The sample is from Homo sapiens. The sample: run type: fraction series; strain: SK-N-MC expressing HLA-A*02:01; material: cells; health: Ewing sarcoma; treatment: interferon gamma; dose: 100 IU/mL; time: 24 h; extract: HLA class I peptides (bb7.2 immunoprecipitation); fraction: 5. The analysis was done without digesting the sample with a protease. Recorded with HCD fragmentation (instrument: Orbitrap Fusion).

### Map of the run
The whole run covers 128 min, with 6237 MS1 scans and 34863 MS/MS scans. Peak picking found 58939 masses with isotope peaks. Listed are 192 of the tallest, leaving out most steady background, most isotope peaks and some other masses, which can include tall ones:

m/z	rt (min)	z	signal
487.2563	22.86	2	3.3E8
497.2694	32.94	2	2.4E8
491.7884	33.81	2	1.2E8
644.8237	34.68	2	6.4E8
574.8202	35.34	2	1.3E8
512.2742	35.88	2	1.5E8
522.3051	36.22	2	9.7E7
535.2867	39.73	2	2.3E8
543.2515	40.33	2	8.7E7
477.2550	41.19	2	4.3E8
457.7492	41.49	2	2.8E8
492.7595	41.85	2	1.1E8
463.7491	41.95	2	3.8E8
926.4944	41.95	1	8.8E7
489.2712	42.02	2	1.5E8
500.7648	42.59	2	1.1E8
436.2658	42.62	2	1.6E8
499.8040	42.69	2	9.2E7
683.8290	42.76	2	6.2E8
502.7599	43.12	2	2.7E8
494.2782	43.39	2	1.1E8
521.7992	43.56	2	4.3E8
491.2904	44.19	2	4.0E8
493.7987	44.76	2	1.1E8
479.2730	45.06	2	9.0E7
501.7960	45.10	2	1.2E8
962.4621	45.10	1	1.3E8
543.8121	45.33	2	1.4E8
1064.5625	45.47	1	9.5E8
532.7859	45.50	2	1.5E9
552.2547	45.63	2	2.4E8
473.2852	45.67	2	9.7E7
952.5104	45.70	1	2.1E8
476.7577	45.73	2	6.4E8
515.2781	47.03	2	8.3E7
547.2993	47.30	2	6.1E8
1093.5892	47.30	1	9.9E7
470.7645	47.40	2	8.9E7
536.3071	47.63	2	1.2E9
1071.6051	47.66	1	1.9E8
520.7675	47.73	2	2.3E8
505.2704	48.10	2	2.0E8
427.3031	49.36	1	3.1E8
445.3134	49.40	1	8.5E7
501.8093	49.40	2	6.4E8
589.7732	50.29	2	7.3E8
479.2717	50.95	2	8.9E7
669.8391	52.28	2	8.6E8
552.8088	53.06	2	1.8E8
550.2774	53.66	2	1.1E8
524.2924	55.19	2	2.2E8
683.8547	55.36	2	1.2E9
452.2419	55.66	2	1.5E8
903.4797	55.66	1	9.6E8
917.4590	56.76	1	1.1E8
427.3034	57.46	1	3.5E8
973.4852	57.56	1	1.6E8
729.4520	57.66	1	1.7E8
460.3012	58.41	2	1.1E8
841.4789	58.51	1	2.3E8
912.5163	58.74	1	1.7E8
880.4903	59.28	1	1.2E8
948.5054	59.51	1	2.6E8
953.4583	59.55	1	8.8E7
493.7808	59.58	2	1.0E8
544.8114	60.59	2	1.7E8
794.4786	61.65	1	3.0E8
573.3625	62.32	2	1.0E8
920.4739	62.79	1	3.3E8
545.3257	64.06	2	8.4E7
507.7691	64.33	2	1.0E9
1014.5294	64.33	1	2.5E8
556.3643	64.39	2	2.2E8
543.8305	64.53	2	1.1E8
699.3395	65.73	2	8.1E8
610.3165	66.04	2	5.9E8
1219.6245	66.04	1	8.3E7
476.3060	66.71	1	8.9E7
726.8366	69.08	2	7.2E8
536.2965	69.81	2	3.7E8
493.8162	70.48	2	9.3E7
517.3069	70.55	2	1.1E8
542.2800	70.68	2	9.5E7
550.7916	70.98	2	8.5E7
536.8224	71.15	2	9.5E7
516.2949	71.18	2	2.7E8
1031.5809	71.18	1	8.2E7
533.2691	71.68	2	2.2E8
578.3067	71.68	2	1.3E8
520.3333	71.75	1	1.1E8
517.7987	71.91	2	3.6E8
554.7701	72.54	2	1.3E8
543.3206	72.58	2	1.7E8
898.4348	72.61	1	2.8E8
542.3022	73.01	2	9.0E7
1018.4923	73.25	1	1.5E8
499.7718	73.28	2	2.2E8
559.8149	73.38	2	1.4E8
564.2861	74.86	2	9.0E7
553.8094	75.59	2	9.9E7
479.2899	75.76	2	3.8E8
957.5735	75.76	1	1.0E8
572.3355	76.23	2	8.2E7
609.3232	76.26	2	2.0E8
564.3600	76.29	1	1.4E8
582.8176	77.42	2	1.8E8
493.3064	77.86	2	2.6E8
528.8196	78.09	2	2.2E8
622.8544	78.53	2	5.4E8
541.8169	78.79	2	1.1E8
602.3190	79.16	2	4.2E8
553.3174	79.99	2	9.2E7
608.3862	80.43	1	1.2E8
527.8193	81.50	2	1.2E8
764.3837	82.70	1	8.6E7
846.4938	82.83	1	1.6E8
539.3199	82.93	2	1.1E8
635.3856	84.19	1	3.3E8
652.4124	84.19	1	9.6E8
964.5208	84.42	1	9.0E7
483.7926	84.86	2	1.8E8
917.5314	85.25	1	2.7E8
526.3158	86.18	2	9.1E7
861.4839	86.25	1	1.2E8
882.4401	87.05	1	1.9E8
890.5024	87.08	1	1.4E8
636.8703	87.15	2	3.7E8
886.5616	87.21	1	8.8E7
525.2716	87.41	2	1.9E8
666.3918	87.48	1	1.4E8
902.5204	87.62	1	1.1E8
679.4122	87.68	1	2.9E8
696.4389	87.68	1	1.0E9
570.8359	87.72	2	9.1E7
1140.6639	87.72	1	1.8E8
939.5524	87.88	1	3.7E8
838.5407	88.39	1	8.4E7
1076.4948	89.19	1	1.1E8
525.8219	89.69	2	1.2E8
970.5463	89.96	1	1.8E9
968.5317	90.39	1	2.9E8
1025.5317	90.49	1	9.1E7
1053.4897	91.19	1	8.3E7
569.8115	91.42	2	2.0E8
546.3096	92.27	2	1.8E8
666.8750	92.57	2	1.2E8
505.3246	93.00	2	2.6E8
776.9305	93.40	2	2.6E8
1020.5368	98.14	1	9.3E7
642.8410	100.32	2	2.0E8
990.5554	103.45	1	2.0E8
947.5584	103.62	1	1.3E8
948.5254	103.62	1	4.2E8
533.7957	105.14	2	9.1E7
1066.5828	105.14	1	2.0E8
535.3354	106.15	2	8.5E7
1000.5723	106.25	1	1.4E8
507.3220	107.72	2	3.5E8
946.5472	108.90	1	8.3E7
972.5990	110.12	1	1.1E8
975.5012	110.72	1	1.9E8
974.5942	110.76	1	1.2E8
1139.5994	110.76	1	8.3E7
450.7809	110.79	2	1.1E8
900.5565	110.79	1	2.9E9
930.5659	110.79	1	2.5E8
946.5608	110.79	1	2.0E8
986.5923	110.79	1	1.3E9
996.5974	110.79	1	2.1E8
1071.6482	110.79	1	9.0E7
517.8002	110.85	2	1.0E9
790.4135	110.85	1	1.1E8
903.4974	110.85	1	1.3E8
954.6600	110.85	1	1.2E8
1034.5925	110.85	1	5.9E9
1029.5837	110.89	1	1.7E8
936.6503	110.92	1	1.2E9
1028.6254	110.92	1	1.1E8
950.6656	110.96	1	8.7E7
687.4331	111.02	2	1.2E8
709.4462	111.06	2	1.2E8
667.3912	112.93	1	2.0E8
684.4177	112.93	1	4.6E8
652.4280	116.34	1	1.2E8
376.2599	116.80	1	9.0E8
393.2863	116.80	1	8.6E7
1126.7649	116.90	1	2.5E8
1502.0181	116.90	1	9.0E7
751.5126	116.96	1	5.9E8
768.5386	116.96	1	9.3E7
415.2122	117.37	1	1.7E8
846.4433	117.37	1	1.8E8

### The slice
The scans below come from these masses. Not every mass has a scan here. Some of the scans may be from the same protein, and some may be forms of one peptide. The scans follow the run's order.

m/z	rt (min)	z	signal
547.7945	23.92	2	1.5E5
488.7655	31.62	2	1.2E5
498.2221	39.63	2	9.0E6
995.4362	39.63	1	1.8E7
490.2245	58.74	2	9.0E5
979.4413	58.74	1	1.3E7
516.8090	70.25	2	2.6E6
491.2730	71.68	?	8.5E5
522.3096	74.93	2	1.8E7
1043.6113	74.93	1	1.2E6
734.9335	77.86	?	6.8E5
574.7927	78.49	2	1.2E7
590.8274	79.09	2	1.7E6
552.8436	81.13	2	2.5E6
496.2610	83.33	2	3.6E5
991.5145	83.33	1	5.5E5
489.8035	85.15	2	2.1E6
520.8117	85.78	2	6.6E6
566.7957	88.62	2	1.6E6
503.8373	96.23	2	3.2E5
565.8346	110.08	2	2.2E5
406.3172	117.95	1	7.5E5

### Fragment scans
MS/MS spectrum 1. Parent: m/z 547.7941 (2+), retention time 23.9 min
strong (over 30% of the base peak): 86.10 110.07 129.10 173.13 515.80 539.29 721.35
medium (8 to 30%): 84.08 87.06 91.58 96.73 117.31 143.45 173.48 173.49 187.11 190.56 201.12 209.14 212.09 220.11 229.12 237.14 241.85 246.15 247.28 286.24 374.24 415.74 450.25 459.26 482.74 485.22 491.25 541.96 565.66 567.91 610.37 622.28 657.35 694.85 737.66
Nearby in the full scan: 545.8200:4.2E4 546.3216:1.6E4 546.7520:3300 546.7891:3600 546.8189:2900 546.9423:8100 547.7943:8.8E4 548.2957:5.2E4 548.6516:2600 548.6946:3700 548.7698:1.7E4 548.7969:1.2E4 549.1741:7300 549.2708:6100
Putative peptide: SLM[+15.9949]HHVKNI
Match confidence: confident
From: DNA repair endonuclease XPF (ERCC4, Q92889)
Identified fragments:
173.13,a(2)
86.10,immonium L/I
721.35,b(6)
515.80,p-CH4SO^2
110.07,immonium H
539.29,p-NH3^2
84.08,immonium K-NH3
374.24,y(3)
246.15,y(2)
610.37,y(5)
229.12,y(2)-NH3
201.12,b(2)
485.22,b(4)
209.14,int(HV-CO)
622.28,b(5)
87.06,immonium N
237.14,int(HV)
657.35,b(6)-CH4SO

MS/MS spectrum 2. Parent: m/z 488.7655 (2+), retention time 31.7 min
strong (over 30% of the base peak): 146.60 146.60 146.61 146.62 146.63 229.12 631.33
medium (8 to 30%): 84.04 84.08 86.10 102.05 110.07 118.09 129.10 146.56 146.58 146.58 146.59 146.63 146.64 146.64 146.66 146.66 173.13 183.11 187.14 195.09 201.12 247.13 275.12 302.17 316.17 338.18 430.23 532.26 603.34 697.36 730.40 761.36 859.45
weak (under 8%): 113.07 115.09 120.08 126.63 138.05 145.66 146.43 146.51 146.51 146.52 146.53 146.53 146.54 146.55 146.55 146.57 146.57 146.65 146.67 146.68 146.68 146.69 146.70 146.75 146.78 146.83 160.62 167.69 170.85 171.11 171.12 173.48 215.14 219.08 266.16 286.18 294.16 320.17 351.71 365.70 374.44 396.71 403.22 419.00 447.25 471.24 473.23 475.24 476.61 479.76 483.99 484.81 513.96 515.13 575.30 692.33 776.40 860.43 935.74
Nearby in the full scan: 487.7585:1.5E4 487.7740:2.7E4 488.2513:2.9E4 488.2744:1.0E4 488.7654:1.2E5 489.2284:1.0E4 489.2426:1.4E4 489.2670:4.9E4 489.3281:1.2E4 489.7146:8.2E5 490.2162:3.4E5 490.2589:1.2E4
Putative peptide: SIHHGVVEV
Match confidence: confident
From: Amyloid-beta precursor protein (APP, P05067)
Identified fragments:
229.12,y(2)-H2O
631.33,b(6)
110.07,immonium H
86.10,immonium L/I
118.09,y(1)
730.40,b(7)
430.23,b(8)^2
173.13,a(2)
183.11,b(2)-H2O
859.45,b(8)
338.18,b(3)
84.04,immonium E-H2O
316.17,b(6)^2
532.26,b(5)
102.05,immonium E
603.34,a(6)
247.13,y(2)
201.12,b(2)
365.70,b(7)^2
479.76,p-H2O^2
447.25,a(4)
294.16,int(HGV)
475.24,b(4)
776.40,y(7)

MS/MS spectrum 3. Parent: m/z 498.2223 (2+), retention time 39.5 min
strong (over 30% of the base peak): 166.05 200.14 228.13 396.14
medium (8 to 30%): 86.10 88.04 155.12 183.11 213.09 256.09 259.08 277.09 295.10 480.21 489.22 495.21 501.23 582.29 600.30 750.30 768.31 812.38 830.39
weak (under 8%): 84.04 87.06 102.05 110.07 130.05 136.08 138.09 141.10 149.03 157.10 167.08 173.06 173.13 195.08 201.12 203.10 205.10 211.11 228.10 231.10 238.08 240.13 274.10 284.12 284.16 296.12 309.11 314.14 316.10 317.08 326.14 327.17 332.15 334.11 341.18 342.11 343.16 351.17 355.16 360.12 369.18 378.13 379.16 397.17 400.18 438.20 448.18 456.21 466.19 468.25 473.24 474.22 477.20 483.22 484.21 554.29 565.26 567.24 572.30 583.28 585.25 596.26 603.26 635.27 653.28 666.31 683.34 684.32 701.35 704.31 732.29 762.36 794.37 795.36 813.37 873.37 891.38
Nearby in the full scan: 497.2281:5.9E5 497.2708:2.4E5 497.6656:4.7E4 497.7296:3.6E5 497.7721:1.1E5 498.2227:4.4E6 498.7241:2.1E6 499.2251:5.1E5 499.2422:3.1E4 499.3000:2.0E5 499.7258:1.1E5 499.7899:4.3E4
Putative peptide: NLDGTVTEM[+15.9949]
Match confidence: confident
From: E3 ubiquitin-protein ligase RNF213 (RNF213, Q63HN8)
Identified fragments:
166.05,y(1)
200.14,a(2)
396.14,y(3)
228.13,b(2)
277.09,y(2)-H2O
86.10,immonium L/I
768.31,y(7)
489.22,p-H2O^2
295.10,y(2)
183.11,int(TV-H2O)
88.04,immonium D
582.29,b(6)-H2O
830.39,b(8)
600.30,b(6)
495.21,y(4)
812.38,b(8)-H2O
256.09,int(DGT-H2O)
750.30,y(7)-H2O
501.23,b(5)
701.35,b(7)
483.22,b(5)-H2O
102.05,immonium E
211.11,b(2)-NH3
231.10,y(2)-CH4SO
378.13,y(3)-H2O
87.06,a(1)
813.37,b(8)-NH3
343.16,b(3)
274.10,int(DGT)
84.04,immonium E-H2O
683.34,b(7)-H2O
653.28,y(6)
201.12,int(TV)
684.32,b(7)-NH3
477.20,y(4)-H2O
326.14,b(3)-NH3
635.27,y(6)-H2O
704.31,y(7)-CH4SO
332.15,y(3)-CH4SO
173.13,int(TV-CO)
572.30,a(6)
400.18,b(4)
473.24,a(5)
484.21,b(5)-NH3
596.26,y(5)
173.06,int(DG)

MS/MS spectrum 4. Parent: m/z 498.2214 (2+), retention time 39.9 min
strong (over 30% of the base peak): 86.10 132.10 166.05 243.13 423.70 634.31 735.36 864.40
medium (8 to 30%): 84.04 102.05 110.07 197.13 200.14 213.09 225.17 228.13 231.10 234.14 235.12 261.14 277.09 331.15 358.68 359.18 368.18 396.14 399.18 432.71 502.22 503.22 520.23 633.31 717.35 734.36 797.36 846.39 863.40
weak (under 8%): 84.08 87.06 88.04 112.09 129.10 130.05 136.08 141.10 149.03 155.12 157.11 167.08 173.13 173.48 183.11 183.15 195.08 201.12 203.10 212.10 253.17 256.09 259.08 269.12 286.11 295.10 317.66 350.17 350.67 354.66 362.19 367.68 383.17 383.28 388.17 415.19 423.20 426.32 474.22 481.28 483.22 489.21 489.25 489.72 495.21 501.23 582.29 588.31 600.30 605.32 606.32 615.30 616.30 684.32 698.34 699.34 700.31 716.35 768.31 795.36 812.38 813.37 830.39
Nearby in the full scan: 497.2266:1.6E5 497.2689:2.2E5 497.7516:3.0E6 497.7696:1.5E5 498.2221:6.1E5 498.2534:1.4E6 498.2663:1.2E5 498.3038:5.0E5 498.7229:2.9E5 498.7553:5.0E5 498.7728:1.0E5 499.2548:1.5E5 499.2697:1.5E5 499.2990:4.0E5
The same precursor as scan 3 and at about the same time. Recurring here: scan 3's b(5), b(6), b(8), y(1), y(2), y(3), y(4) and y(7).
Putative peptide: NLDGTVTEM[+15.9949]
Match confidence: confident
From: E3 ubiquitin-protein ligase RNF213 (RNF213, Q63HN8)
Identified fragments:
86.10,immonium L/I
166.05,y(1)
102.05,immonium E
200.14,a(2)
84.04,immonium E-H2O
231.10,y(2)-CH4SO
396.14,y(3)
228.13,b(2)
277.09,y(2)-H2O
295.10,y(2)
768.31,y(7)
88.04,immonium D
87.06,a(1)
582.29,b(6)-H2O
830.39,b(8)
501.23,b(5)
495.21,y(4)
600.30,b(6)
489.21,p-H2O^2
812.38,b(8)-H2O
483.22,b(5)-H2O
684.32,b(7)-NH3

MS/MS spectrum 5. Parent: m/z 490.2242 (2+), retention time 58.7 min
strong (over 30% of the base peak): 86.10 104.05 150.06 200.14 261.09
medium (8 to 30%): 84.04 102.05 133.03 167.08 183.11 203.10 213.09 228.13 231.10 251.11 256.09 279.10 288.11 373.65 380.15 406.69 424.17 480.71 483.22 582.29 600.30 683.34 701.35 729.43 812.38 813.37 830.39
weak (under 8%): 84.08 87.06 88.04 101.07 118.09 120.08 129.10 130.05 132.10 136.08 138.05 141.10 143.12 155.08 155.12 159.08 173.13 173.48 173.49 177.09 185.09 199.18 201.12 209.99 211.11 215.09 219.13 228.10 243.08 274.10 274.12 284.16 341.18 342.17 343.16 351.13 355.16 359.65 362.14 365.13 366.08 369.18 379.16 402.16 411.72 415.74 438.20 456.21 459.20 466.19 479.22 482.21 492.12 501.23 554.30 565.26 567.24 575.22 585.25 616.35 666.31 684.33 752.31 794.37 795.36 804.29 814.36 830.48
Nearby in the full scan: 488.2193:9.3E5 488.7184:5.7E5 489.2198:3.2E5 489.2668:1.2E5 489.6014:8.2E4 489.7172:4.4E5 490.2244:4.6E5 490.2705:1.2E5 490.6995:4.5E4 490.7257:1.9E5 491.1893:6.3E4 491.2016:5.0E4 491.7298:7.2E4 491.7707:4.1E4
Relative to scan 4, the neutral mass is about 15.99 Da lighter. The peaks in common include scan 4's b(2), b(5), b(6) and b(8). Moved by the same mass: scan 4's y(1) to 150.06, y(2) to 279.10, y(3) to 380.15, y(4) to 479.22, y(7) to 752.31.
Putative peptide: NLDGTVTEM
Match confidence: confident
From: E3 ubiquitin-protein ligase RNF213 (RNF213, Q63HN8)
Identified fragments:
150.06,y(1)
86.10,immonium L/I
261.09,y(2)-H2O
104.05,immonium M
200.14,a(2)
102.05,immonium E
830.39,b(8)
84.04,immonium E-H2O
228.13,b(2)
812.38,b(8)-H2O
231.10,int(TE)
380.15,y(3)
213.09,int(TE-H2O)
582.29,b(6)-H2O
600.30,b(6)
701.35,b(7)
279.10,y(2)
683.34,b(7)-H2O
813.37,b(8)-NH3
183.11,int(TV-H2O)
256.09,int(DGT-H2O)
203.10,int(TE-CO)
483.22,b(5)-H2O
501.23,b(5)
684.33,b(7)-NH3
88.04,immonium D
343.16,b(3)
201.12,int(TV)
87.06,a(1)
752.31,y(7)
479.22,y(4)
274.10,int(DGT)
173.13,int(TV-CO)
211.11,b(2)-NH3
159.08,int(GT)
362.14,y(3)-H2O

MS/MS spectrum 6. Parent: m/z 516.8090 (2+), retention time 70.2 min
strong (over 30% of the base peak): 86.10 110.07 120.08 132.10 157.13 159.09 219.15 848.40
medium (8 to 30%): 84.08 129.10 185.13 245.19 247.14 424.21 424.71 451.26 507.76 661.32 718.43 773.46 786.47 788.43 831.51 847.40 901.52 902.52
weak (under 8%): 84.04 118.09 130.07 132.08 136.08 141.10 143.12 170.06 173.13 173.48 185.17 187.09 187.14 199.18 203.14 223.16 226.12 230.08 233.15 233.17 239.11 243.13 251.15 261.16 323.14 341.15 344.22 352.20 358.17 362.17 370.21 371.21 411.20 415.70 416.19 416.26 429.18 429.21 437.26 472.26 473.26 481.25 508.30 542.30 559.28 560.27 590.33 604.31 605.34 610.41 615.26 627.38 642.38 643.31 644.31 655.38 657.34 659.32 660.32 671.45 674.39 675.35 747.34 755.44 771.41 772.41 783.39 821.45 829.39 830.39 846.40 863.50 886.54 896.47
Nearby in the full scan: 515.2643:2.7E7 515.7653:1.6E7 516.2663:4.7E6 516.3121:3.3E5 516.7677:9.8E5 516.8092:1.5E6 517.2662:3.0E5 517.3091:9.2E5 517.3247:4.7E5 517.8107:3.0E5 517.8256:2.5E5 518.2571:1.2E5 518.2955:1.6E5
Putative peptide: FVDNKALLL
Match confidence: confident
From: Zinc finger E-box-binding homeobox 2 (ZEB2, O60315)
Identified fragments:
86.10,immonium L/I
120.08,immonium F
219.15,a(2)
132.10,y(1)
786.47,y(7)
788.43,b(7)
84.08,immonium K-NH3
247.14,b(2)
901.52,b(8)
245.19,y(2)
451.26,b(8)^2
429.21,int(DNKA)
675.35,b(6)
358.17,int(DNK)
362.17,b(3)
671.45,y(6)
604.31,b(5)
657.34,b(6)-H2O
771.41,b(7)-NH3
Likely also present: ALWTGMHTI (2+), giving b(2) 185.13, y(2) 233.15, y(3) 370.21, b(3) 371.21, b(4) 472.26, y(6) 659.32, b(6) 660.32

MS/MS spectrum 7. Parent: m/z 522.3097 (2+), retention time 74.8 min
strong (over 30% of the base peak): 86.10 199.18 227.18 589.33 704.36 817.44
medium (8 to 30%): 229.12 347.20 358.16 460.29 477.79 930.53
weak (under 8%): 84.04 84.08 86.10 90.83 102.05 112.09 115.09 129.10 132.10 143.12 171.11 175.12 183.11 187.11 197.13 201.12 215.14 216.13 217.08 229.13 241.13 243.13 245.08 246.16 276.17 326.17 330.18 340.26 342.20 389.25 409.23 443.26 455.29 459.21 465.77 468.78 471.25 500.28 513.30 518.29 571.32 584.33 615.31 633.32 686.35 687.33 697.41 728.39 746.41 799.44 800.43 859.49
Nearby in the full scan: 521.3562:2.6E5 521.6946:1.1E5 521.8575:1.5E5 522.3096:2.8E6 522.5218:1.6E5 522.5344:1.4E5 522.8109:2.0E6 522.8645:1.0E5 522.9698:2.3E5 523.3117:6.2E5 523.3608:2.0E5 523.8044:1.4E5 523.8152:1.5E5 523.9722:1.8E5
Putative peptide: LLLDEITRA
Match confidence: confident
From: E3 ubiquitin-protein ligase RNF213 (RNF213, Q63HN8)
Identified fragments:
817.44,y(7)
86.10,immonium L/I
199.18,a(2)
704.36,y(6)
227.18,b(2)
589.33,y(5)
460.29,y(4)
477.79,b(8)^2
930.53,y(8)
358.16,int(LDE)
347.20,y(3)
229.12,int(LD)
409.23,y(7)^2
245.08,int(DE)
340.26,b(3)
246.16,y(2)
201.12,int(LD-CO)
215.14,int(IT)
229.13,y(2)-NH3
330.18,y(3)-NH3
455.29,b(4)
571.32,y(5)-H2O
584.33,b(5)
471.25,int(LLDE)
697.41,b(6)
513.30,p-H2O^2
342.20,int(LLD)
243.13,int(EI)
500.28,int(EITR)
799.44,y(7)-H2O
465.77,y(8)^2
443.26,y(4)-NH3
217.08,int(DE-CO)
112.09,immonium R-NH3
102.05,immonium E
468.78,b(8)-H2O^2
686.35,y(6)-H2O
197.13,int(IT-H2O)
459.21,int(DEIT)
84.04,immonium E-H2O
687.33,y(6)-NH3

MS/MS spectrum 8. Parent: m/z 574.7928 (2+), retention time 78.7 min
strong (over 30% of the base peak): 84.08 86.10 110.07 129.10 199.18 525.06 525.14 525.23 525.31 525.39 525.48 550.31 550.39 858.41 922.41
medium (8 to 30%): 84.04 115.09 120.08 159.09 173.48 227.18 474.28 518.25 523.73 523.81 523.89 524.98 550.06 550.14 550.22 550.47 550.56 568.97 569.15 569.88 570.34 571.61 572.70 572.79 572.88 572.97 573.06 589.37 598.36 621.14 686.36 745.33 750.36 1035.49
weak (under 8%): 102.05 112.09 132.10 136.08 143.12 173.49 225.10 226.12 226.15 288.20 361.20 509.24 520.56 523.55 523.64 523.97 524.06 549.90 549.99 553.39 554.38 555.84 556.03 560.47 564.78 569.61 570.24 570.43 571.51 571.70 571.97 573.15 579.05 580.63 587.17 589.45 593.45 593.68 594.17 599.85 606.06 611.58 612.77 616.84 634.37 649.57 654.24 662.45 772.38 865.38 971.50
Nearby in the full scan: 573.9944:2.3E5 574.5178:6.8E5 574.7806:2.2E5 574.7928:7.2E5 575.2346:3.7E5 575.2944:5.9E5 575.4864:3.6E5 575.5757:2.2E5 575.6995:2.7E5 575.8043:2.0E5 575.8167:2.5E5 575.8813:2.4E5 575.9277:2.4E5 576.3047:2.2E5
Putative peptide: LLGDM[+15.9949]EWRL
Match confidence: confident
From: E3 ubiquitin-protein ligase RNF213 (RNF213, Q63HN8)
Identified fragments:
922.41,y(7)
86.10,immonium L/I
199.18,a(2)
858.41,y(7)-CH4SO
686.36,y(5)-CH4SO
227.18,b(2)
474.28,y(3)
159.09,immonium W
518.25,y(8)^2
750.36,y(5)
1035.49,y(8)
84.04,immonium E-H2O
112.09,immonium R-NH3
132.10,y(1)
971.50,y(8)-CH4SO
509.24,b(8)^2
102.05,immonium E
288.20,y(2)
865.38,y(6)

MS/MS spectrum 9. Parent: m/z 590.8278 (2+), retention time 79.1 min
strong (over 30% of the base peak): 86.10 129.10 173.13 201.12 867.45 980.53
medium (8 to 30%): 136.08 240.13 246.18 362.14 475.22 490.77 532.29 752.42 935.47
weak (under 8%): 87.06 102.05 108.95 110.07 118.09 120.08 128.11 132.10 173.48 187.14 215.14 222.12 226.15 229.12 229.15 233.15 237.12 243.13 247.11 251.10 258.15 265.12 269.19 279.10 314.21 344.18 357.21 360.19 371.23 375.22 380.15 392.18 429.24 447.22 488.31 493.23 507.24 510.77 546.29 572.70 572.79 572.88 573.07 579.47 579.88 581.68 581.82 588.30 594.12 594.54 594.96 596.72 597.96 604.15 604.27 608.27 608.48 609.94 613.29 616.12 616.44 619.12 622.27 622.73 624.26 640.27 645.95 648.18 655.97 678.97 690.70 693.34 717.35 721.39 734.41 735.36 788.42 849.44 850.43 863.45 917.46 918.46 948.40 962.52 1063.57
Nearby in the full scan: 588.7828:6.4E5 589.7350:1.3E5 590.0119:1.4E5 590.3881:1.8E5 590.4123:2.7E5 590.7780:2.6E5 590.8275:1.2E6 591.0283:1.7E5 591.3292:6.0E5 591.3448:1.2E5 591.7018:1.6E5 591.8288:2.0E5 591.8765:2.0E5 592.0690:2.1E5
Putative peptide: SIIDYTLEKV
Match confidence: confident
From: Zinc finger E-box-binding homeobox 2 (ZEB2, O60315)
Identified fragments:
173.13,a(2)
980.53,y(8)
201.12,b(2)
867.45,y(7)
86.10,immonium L/I
246.18,y(2)
532.29,b(9)^2
752.42,y(6)
240.13,int(EK-H2O)
490.77,y(8)^2
136.08,immonium Y
362.14,int(DYT-H2O)
935.47,b(8)
380.15,int(DYT)
375.22,y(3)
314.21,b(3)
251.10,int(DY-CO)
229.12,int(ID)
1063.57,b(9)
488.31,y(4)
279.10,int(DY)
215.14,int(TL)
493.23,int(IDYT)
187.14,int(TL-CO)
962.52,y(8)-H2O
581.82,p-H2O^2
357.21,y(3)-H2O
258.15,int(EK)
429.24,b(4)
918.46,b(8)-H2O+i
118.09,y(1)
917.46,b(8)-H2O
344.18,int(TLE)
247.11,int(YT-H2O)
102.05,immonium E
850.43,y(7)-H2O+i
849.44,y(7)-H2O
229.15,y(2)-NH3
392.18,int(IDY)
265.12,int(YT)
693.34,b(6)
734.41,y(6)-H2O
243.13,int(LE)
788.42,b(7)-H2O
507.24,int(YTLE)
371.23,int(LEK)
237.12,int(YT-CO)

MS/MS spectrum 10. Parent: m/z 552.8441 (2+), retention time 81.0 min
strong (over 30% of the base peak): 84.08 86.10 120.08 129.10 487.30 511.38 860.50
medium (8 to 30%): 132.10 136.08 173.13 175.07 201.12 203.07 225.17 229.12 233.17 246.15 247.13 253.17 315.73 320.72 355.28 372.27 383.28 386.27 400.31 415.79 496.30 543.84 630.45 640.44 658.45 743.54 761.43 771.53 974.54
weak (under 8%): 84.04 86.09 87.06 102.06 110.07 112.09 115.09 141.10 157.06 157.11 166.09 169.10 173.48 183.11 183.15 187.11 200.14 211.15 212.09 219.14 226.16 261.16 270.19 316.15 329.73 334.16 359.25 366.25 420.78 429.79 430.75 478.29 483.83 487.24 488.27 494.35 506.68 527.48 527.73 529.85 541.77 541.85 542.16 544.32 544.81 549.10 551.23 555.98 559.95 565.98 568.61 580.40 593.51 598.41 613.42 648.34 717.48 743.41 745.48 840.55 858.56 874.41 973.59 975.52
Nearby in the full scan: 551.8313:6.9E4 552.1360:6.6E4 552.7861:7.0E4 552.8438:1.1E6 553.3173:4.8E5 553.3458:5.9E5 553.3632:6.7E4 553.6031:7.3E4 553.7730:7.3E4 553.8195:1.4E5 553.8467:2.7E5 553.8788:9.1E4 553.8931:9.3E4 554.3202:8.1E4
Putative peptide: RLIKFLSDL
Match confidence: confident
From: E3 ubiquitin-protein ligase RNF213 (RNF213, Q63HN8)
Identified fragments:
86.10,immonium L/I
84.08,immonium K-NH3
120.08,immonium F
511.38,b(4)
487.30,b(8)^2
132.10,y(1)
771.53,b(6)
630.45,a(5)
658.45,b(5)
743.54,a(6)
383.28,b(3)
203.07,int(SD)
320.72,b(5)-H2O^2
355.28,a(3)
247.13,y(2)
201.12,int(LS)
233.17,int(FL-CO)
253.17,b(2)-NH3
640.44,b(5)-H2O
543.84,p-H2O^2
229.12,y(2)-H2O
386.27,b(6)^2
175.07,int(SD-CO)
173.13,int(LS-CO)
270.19,b(2)
973.59,b(8)
420.78,b(7)-H2O^2
334.16,y(3)
329.73,b(5)^2
261.16,int(FL)
429.79,b(7)^2
494.35,b(4)-NH3
858.56,b(7)
183.11,int(LS-H2O)
840.55,b(7)-H2O
316.15,y(3)-H2O
112.09,immonium R-NH3
478.29,b(8)-H2O^2
366.25,b(3)-NH3

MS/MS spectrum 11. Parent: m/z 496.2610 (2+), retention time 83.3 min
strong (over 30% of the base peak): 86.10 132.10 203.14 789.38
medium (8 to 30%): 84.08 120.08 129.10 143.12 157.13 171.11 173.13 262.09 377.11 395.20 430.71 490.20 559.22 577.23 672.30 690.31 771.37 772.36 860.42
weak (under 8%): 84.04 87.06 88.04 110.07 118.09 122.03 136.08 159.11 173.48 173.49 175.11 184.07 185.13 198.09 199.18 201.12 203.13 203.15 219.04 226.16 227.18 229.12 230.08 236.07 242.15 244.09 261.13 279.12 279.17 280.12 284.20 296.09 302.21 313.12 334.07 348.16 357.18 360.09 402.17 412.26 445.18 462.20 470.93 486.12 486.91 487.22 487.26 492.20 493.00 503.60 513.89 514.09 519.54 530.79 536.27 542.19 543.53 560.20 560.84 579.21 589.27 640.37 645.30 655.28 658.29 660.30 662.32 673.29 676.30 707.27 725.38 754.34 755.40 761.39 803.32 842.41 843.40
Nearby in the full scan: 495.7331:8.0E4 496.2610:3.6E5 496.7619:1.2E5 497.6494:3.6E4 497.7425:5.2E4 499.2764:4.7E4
Putative peptide: SIM[+15.9949]NDLVAL
Match confidence: confident
From: Mitogen-activated protein kinase kinase kinase 3 (MAP3K3, Q99759)
Identified fragments:
86.10,immonium L/I
203.14,y(2)
132.10,y(1)
789.38,b(7)
377.11,int(M[+15.9949]ND)
860.42,b(8)
690.31,b(6)
577.23,b(5)
771.37,b(7)-H2O
143.12,int(VA-CO)
772.36,b(7)-NH3
262.09,int(M[+15.9949]N)
173.13,a(2)
672.30,b(6)-H2O
559.22,b(5)-H2O
171.11,int(VA)
490.20,int(IM[+15.9949]ND)
201.12,b(2)
842.41,b(8)-H2O
673.29,b(6)-NH3
843.40,b(8)-NH3
87.06,immonium N
284.20,y(3)-H2O
348.16,b(3)
462.20,b(4)
560.20,b(5)-NH3
88.04,immonium D
761.39,a(7)
230.08,int(ND)
229.12,int(DL)
302.21,y(3)
185.13,y(2)-H2O
662.32,a(6)
445.18,b(4)-NH3
725.38,b(7)-CH4SO
261.13,int(IM[+15.9949])
487.26,p-H2O^2

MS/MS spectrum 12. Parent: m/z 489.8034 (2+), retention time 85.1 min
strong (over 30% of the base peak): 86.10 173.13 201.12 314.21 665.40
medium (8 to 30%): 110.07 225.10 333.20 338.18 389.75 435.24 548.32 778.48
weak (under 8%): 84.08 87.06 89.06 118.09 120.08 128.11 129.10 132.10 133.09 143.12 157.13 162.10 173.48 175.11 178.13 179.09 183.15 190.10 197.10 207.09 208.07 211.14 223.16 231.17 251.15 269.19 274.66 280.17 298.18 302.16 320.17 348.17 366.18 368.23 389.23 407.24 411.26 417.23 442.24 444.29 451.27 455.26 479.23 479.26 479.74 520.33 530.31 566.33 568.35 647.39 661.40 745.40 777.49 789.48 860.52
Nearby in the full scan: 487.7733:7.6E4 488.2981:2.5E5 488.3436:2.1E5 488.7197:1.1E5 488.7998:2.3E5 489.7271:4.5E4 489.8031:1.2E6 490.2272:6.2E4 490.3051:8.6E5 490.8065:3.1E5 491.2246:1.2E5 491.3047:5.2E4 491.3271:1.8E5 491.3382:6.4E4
Putative peptide: SLLPLSHLV
Match confidence: confident
From: E3 ubiquitin-protein ligase RNF213 (RNF213, Q63HN8)
Identified fragments:
665.40,y(6)
173.13,a(2)
201.12,b(2)
86.10,immonium L/I
314.21,b(3)
333.20,y(6)^2
778.48,y(7)
389.75,y(7)^2
548.32,int(PLSHL)
110.07,immonium H
435.24,int(PLSH)
225.10,int(SH)
338.18,int(LSH)
251.15,int(HL)
455.26,y(4)
368.23,y(3)
183.15,int(LP-CO)
197.10,int(SH-CO)
223.16,int(HL-CO)
568.35,y(5)
211.14,int(LP)
320.17,int(LSH-H2O)
118.09,y(1)
647.39,y(6)-H2O
298.18,int(PLS)
207.09,int(SH-H2O)
451.27,int(LSHL)
231.17,y(2)
411.26,b(4)
280.17,int(PLS-H2O)

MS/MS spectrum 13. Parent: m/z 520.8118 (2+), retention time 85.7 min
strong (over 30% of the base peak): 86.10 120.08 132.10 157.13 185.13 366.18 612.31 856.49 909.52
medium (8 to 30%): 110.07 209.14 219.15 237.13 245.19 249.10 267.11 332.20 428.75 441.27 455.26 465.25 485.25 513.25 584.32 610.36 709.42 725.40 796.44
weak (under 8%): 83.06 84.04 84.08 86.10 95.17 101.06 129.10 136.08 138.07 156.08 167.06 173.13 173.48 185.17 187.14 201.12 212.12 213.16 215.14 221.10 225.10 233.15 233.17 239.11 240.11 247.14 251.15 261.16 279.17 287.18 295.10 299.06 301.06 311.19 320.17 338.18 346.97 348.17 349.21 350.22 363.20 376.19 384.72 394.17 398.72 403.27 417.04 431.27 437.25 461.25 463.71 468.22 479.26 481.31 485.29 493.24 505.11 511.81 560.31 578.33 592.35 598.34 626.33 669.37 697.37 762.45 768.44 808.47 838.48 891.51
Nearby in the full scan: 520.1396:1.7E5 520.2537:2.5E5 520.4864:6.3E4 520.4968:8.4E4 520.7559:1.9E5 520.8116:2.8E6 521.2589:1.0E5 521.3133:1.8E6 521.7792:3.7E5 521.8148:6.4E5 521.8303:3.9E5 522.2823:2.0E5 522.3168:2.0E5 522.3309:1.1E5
Putative peptide: ALFVEHVLL
Match confidence: confident
From: E3 ubiquitin-protein ligase RNF213 (RNF213, Q63HN8)
Identified fragments:
86.10,immonium L/I
157.13,a(2)
856.49,y(7)
120.08,immonium F
185.13,b(2)
909.52,b(8)
132.10,y(1)
366.18,int(VEH)
110.07,immonium H
796.44,b(7)
513.25,int(FVEH)
709.42,y(6)
267.11,int(EH)
428.75,y(7)^2
455.26,b(8)^2
610.36,y(5)
332.20,b(3)
465.25,int(VEHV)
237.13,int(HV)
219.15,int(FV-CO)
249.10,int(EH-H2O)
245.19,y(2)
209.14,int(HV-CO)
348.17,int(VEH-H2O)
233.17,int(LF-CO)
481.31,y(4)
697.37,b(6)
511.81,p-H2O^2
479.26,int(EHVL)
247.14,int(FV)
431.27,b(4)
838.48,y(7)-H2O
261.16,int(LF)
485.29,y(8)^2
398.72,b(7)^2
213.16,int(VL)
239.11,int(EH-CO)
592.35,y(5)-H2O
350.22,int(HVL)
669.37,a(6)
560.31,b(5)
768.44,a(7)
185.17,int(VL-CO)
403.27,a(4)
84.04,immonium E-H2O
376.19,int(FVE)
891.51,b(8)-H2O

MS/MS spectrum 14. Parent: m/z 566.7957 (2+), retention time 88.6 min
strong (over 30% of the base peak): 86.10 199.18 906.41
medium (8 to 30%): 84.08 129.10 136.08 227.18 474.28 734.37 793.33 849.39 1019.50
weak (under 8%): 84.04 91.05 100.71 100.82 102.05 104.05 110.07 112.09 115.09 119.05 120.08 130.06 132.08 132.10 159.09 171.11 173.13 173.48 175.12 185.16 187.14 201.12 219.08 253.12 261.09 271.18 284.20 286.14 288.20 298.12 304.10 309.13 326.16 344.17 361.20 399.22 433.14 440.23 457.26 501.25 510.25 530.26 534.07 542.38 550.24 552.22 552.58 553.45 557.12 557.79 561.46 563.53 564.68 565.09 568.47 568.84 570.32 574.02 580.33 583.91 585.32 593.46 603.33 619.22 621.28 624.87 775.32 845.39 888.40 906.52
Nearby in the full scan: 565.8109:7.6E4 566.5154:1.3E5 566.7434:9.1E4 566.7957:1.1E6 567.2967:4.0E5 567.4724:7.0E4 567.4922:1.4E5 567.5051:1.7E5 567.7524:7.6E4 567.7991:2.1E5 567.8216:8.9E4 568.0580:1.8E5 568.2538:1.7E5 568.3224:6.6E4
Relative to scan 8, this peptide measures about 15.99 Da lighter. Shared peaks include that scan's b(2), y(1), y(2) and y(3). Shifted by that mass, divided by the ion's charge: scan 8's b(8)^2 to 501.25, y(5) to 734.37, y(6) to 849.39, y(7) to 906.41, y(8) to 1019.50.
Putative peptide: LLGDMEWRL
Match confidence: confident
From: E3 ubiquitin-protein ligase RNF213 (RNF213, Q63HN8)
Identified fragments:
906.41,y(7)
86.10,immonium L/I
199.18,a(2)
734.37,y(5)
227.18,b(2)
1019.50,y(8)
474.28,y(3)
849.39,y(6)
603.33,y(4)
159.09,immonium W
104.05,immonium M
501.25,b(8)^2
510.25,y(8)^2
288.20,y(2)
84.04,immonium E-H2O
132.10,y(1)
557.79,p-H2O^2
261.09,int(ME)
271.18,y(2)-NH3
286.14,int(LGD)
112.09,immonium R-NH3
399.22,b(4)
171.11,int(LG)
102.05,immonium E
433.14,int(GDME)
888.40,y(7)-H2O
284.20,b(3)
304.10,int(GDM)
457.26,y(3)-NH3
585.32,y(4)-H2O
530.26,b(5)
845.39,b(7)

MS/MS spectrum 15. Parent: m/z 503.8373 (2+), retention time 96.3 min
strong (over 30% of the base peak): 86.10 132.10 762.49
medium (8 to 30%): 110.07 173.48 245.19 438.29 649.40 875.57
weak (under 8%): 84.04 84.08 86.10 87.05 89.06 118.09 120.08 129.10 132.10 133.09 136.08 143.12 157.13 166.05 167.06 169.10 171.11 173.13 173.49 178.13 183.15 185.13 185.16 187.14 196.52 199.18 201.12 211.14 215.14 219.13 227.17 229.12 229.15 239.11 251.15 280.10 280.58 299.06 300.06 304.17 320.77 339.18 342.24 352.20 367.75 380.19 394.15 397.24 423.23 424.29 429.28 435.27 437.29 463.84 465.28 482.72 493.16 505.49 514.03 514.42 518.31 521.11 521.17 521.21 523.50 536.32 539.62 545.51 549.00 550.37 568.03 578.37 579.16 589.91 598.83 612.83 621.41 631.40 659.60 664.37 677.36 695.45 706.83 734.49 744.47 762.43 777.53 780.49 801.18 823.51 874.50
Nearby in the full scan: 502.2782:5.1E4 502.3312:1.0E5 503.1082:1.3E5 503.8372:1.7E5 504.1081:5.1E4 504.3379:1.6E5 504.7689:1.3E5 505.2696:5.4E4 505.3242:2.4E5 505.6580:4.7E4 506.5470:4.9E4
Putative peptide: LLTHLALLL
Match confidence: fairly confident
From: E3 ubiquitin-protein ligase RNF213 (RNF213, Q63HN8)
Identified fragments:
86.10,immonium L/I
762.49,b(7)
132.10,y(1)
875.57,b(8)
649.40,b(6)
245.19,y(2)
110.07,immonium H
438.29,b(8)^2
199.18,a(2)
578.37,b(5)
227.17,b(2)
352.20,int(LTH)
465.28,b(4)
251.15,int(HL)
423.23,int(THLA)
631.40,b(6)-H2O
550.37,a(5)
157.13,int(LA-CO)
239.11,int(TH)
780.49,y(7)
744.47,b(7)-H2O
621.41,a(6)
185.13,int(LA)
734.49,a(7)
437.29,a(4)
215.14,int(LT)
429.28,b(8)-H2O^2
435.27,int(HLAL)
187.14,int(LT-CO)

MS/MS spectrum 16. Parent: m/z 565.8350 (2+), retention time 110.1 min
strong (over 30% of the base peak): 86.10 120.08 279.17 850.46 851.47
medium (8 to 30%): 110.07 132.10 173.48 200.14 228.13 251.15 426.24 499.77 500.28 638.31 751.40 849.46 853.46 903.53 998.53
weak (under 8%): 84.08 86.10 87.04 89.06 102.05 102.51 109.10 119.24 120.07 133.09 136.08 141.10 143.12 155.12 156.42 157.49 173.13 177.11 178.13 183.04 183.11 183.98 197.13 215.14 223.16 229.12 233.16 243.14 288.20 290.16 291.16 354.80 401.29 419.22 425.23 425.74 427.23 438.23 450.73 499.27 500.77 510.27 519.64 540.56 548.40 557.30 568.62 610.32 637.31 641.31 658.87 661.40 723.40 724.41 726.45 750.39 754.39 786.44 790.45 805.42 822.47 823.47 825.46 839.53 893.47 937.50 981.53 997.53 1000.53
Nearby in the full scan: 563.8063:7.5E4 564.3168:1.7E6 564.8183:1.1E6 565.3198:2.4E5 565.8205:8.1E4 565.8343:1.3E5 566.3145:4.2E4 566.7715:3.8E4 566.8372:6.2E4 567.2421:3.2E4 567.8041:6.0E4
Putative peptide: NILEM[+15.9949]LLRL
Match confidence: confident
From: E3 ubiquitin-protein ligase RNF213 (RNF213, Q63HN8)
Identified fragments:
86.10,immonium L/I
200.14,a(2)
903.53,y(7)
132.10,y(1)
228.13,b(2)
839.53,y(7)-CH4SO
790.45,y(6)
726.45,y(6)-CH4SO
288.20,y(2)
825.46,b(7)-H2O
661.40,y(5)
102.05,immonium E
401.29,y(3)

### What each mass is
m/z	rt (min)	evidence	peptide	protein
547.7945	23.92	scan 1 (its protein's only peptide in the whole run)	SLM[+15.9949]HHVKNI	ERCC4 (rests on one peptide)
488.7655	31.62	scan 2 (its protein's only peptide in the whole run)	SIHHGVVEV	APP (rests on one peptide)
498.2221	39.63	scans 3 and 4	NLDGTVTEM[+15.9949]	RNF213
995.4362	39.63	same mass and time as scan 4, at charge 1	NLDGTVTEM[+15.9949]	RNF213
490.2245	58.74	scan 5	NLDGTVTEM	RNF213
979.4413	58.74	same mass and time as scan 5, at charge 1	NLDGTVTEM	RNF213
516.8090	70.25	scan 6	FVDNKALLL	ZEB2
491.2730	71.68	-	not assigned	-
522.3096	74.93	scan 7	LLLDEITRA	RNF213
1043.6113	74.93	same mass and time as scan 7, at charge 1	LLLDEITRA	RNF213
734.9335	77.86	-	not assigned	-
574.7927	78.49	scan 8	LLGDM[+15.9949]EWRL	RNF213
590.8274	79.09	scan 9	SIIDYTLEKV	ZEB2
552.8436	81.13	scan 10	RLIKFLSDL	RNF213
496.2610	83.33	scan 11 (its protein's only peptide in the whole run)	SIM[+15.9949]NDLVAL	MAP3K3 (rests on one peptide)
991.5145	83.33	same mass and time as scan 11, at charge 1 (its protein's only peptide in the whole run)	SIM[+15.9949]NDLVAL	MAP3K3 (rests on one peptide)
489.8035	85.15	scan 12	SLLPLSHLV	RNF213
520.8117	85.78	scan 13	ALFVEHVLL	RNF213
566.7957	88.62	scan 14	LLGDMEWRL	RNF213
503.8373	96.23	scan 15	LLTHLALLL	RNF213
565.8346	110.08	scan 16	NILEM[+15.9949]LLRL	RNF213
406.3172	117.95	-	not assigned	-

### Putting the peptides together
- Scans 3, 4, 5, 7, 8, 10, 12, 13, 14, 15 and 16: 8 peptides of E3 ubiquitin-protein ligase RNF213 (RNF213, Q63HN8). These scans cover residues 763-771, 819-827, 957-965, 2428-2436, 2720-2728, 3927-3935, 4438-4446 and 4584-4592 of its 5207 residues.
- Scans 6 and 9: 2 peptides of Zinc finger E-box-binding homeobox 2 (ZEB2, O60315). These scans cover residues 524-533 and 628-636 of its 1214 residues.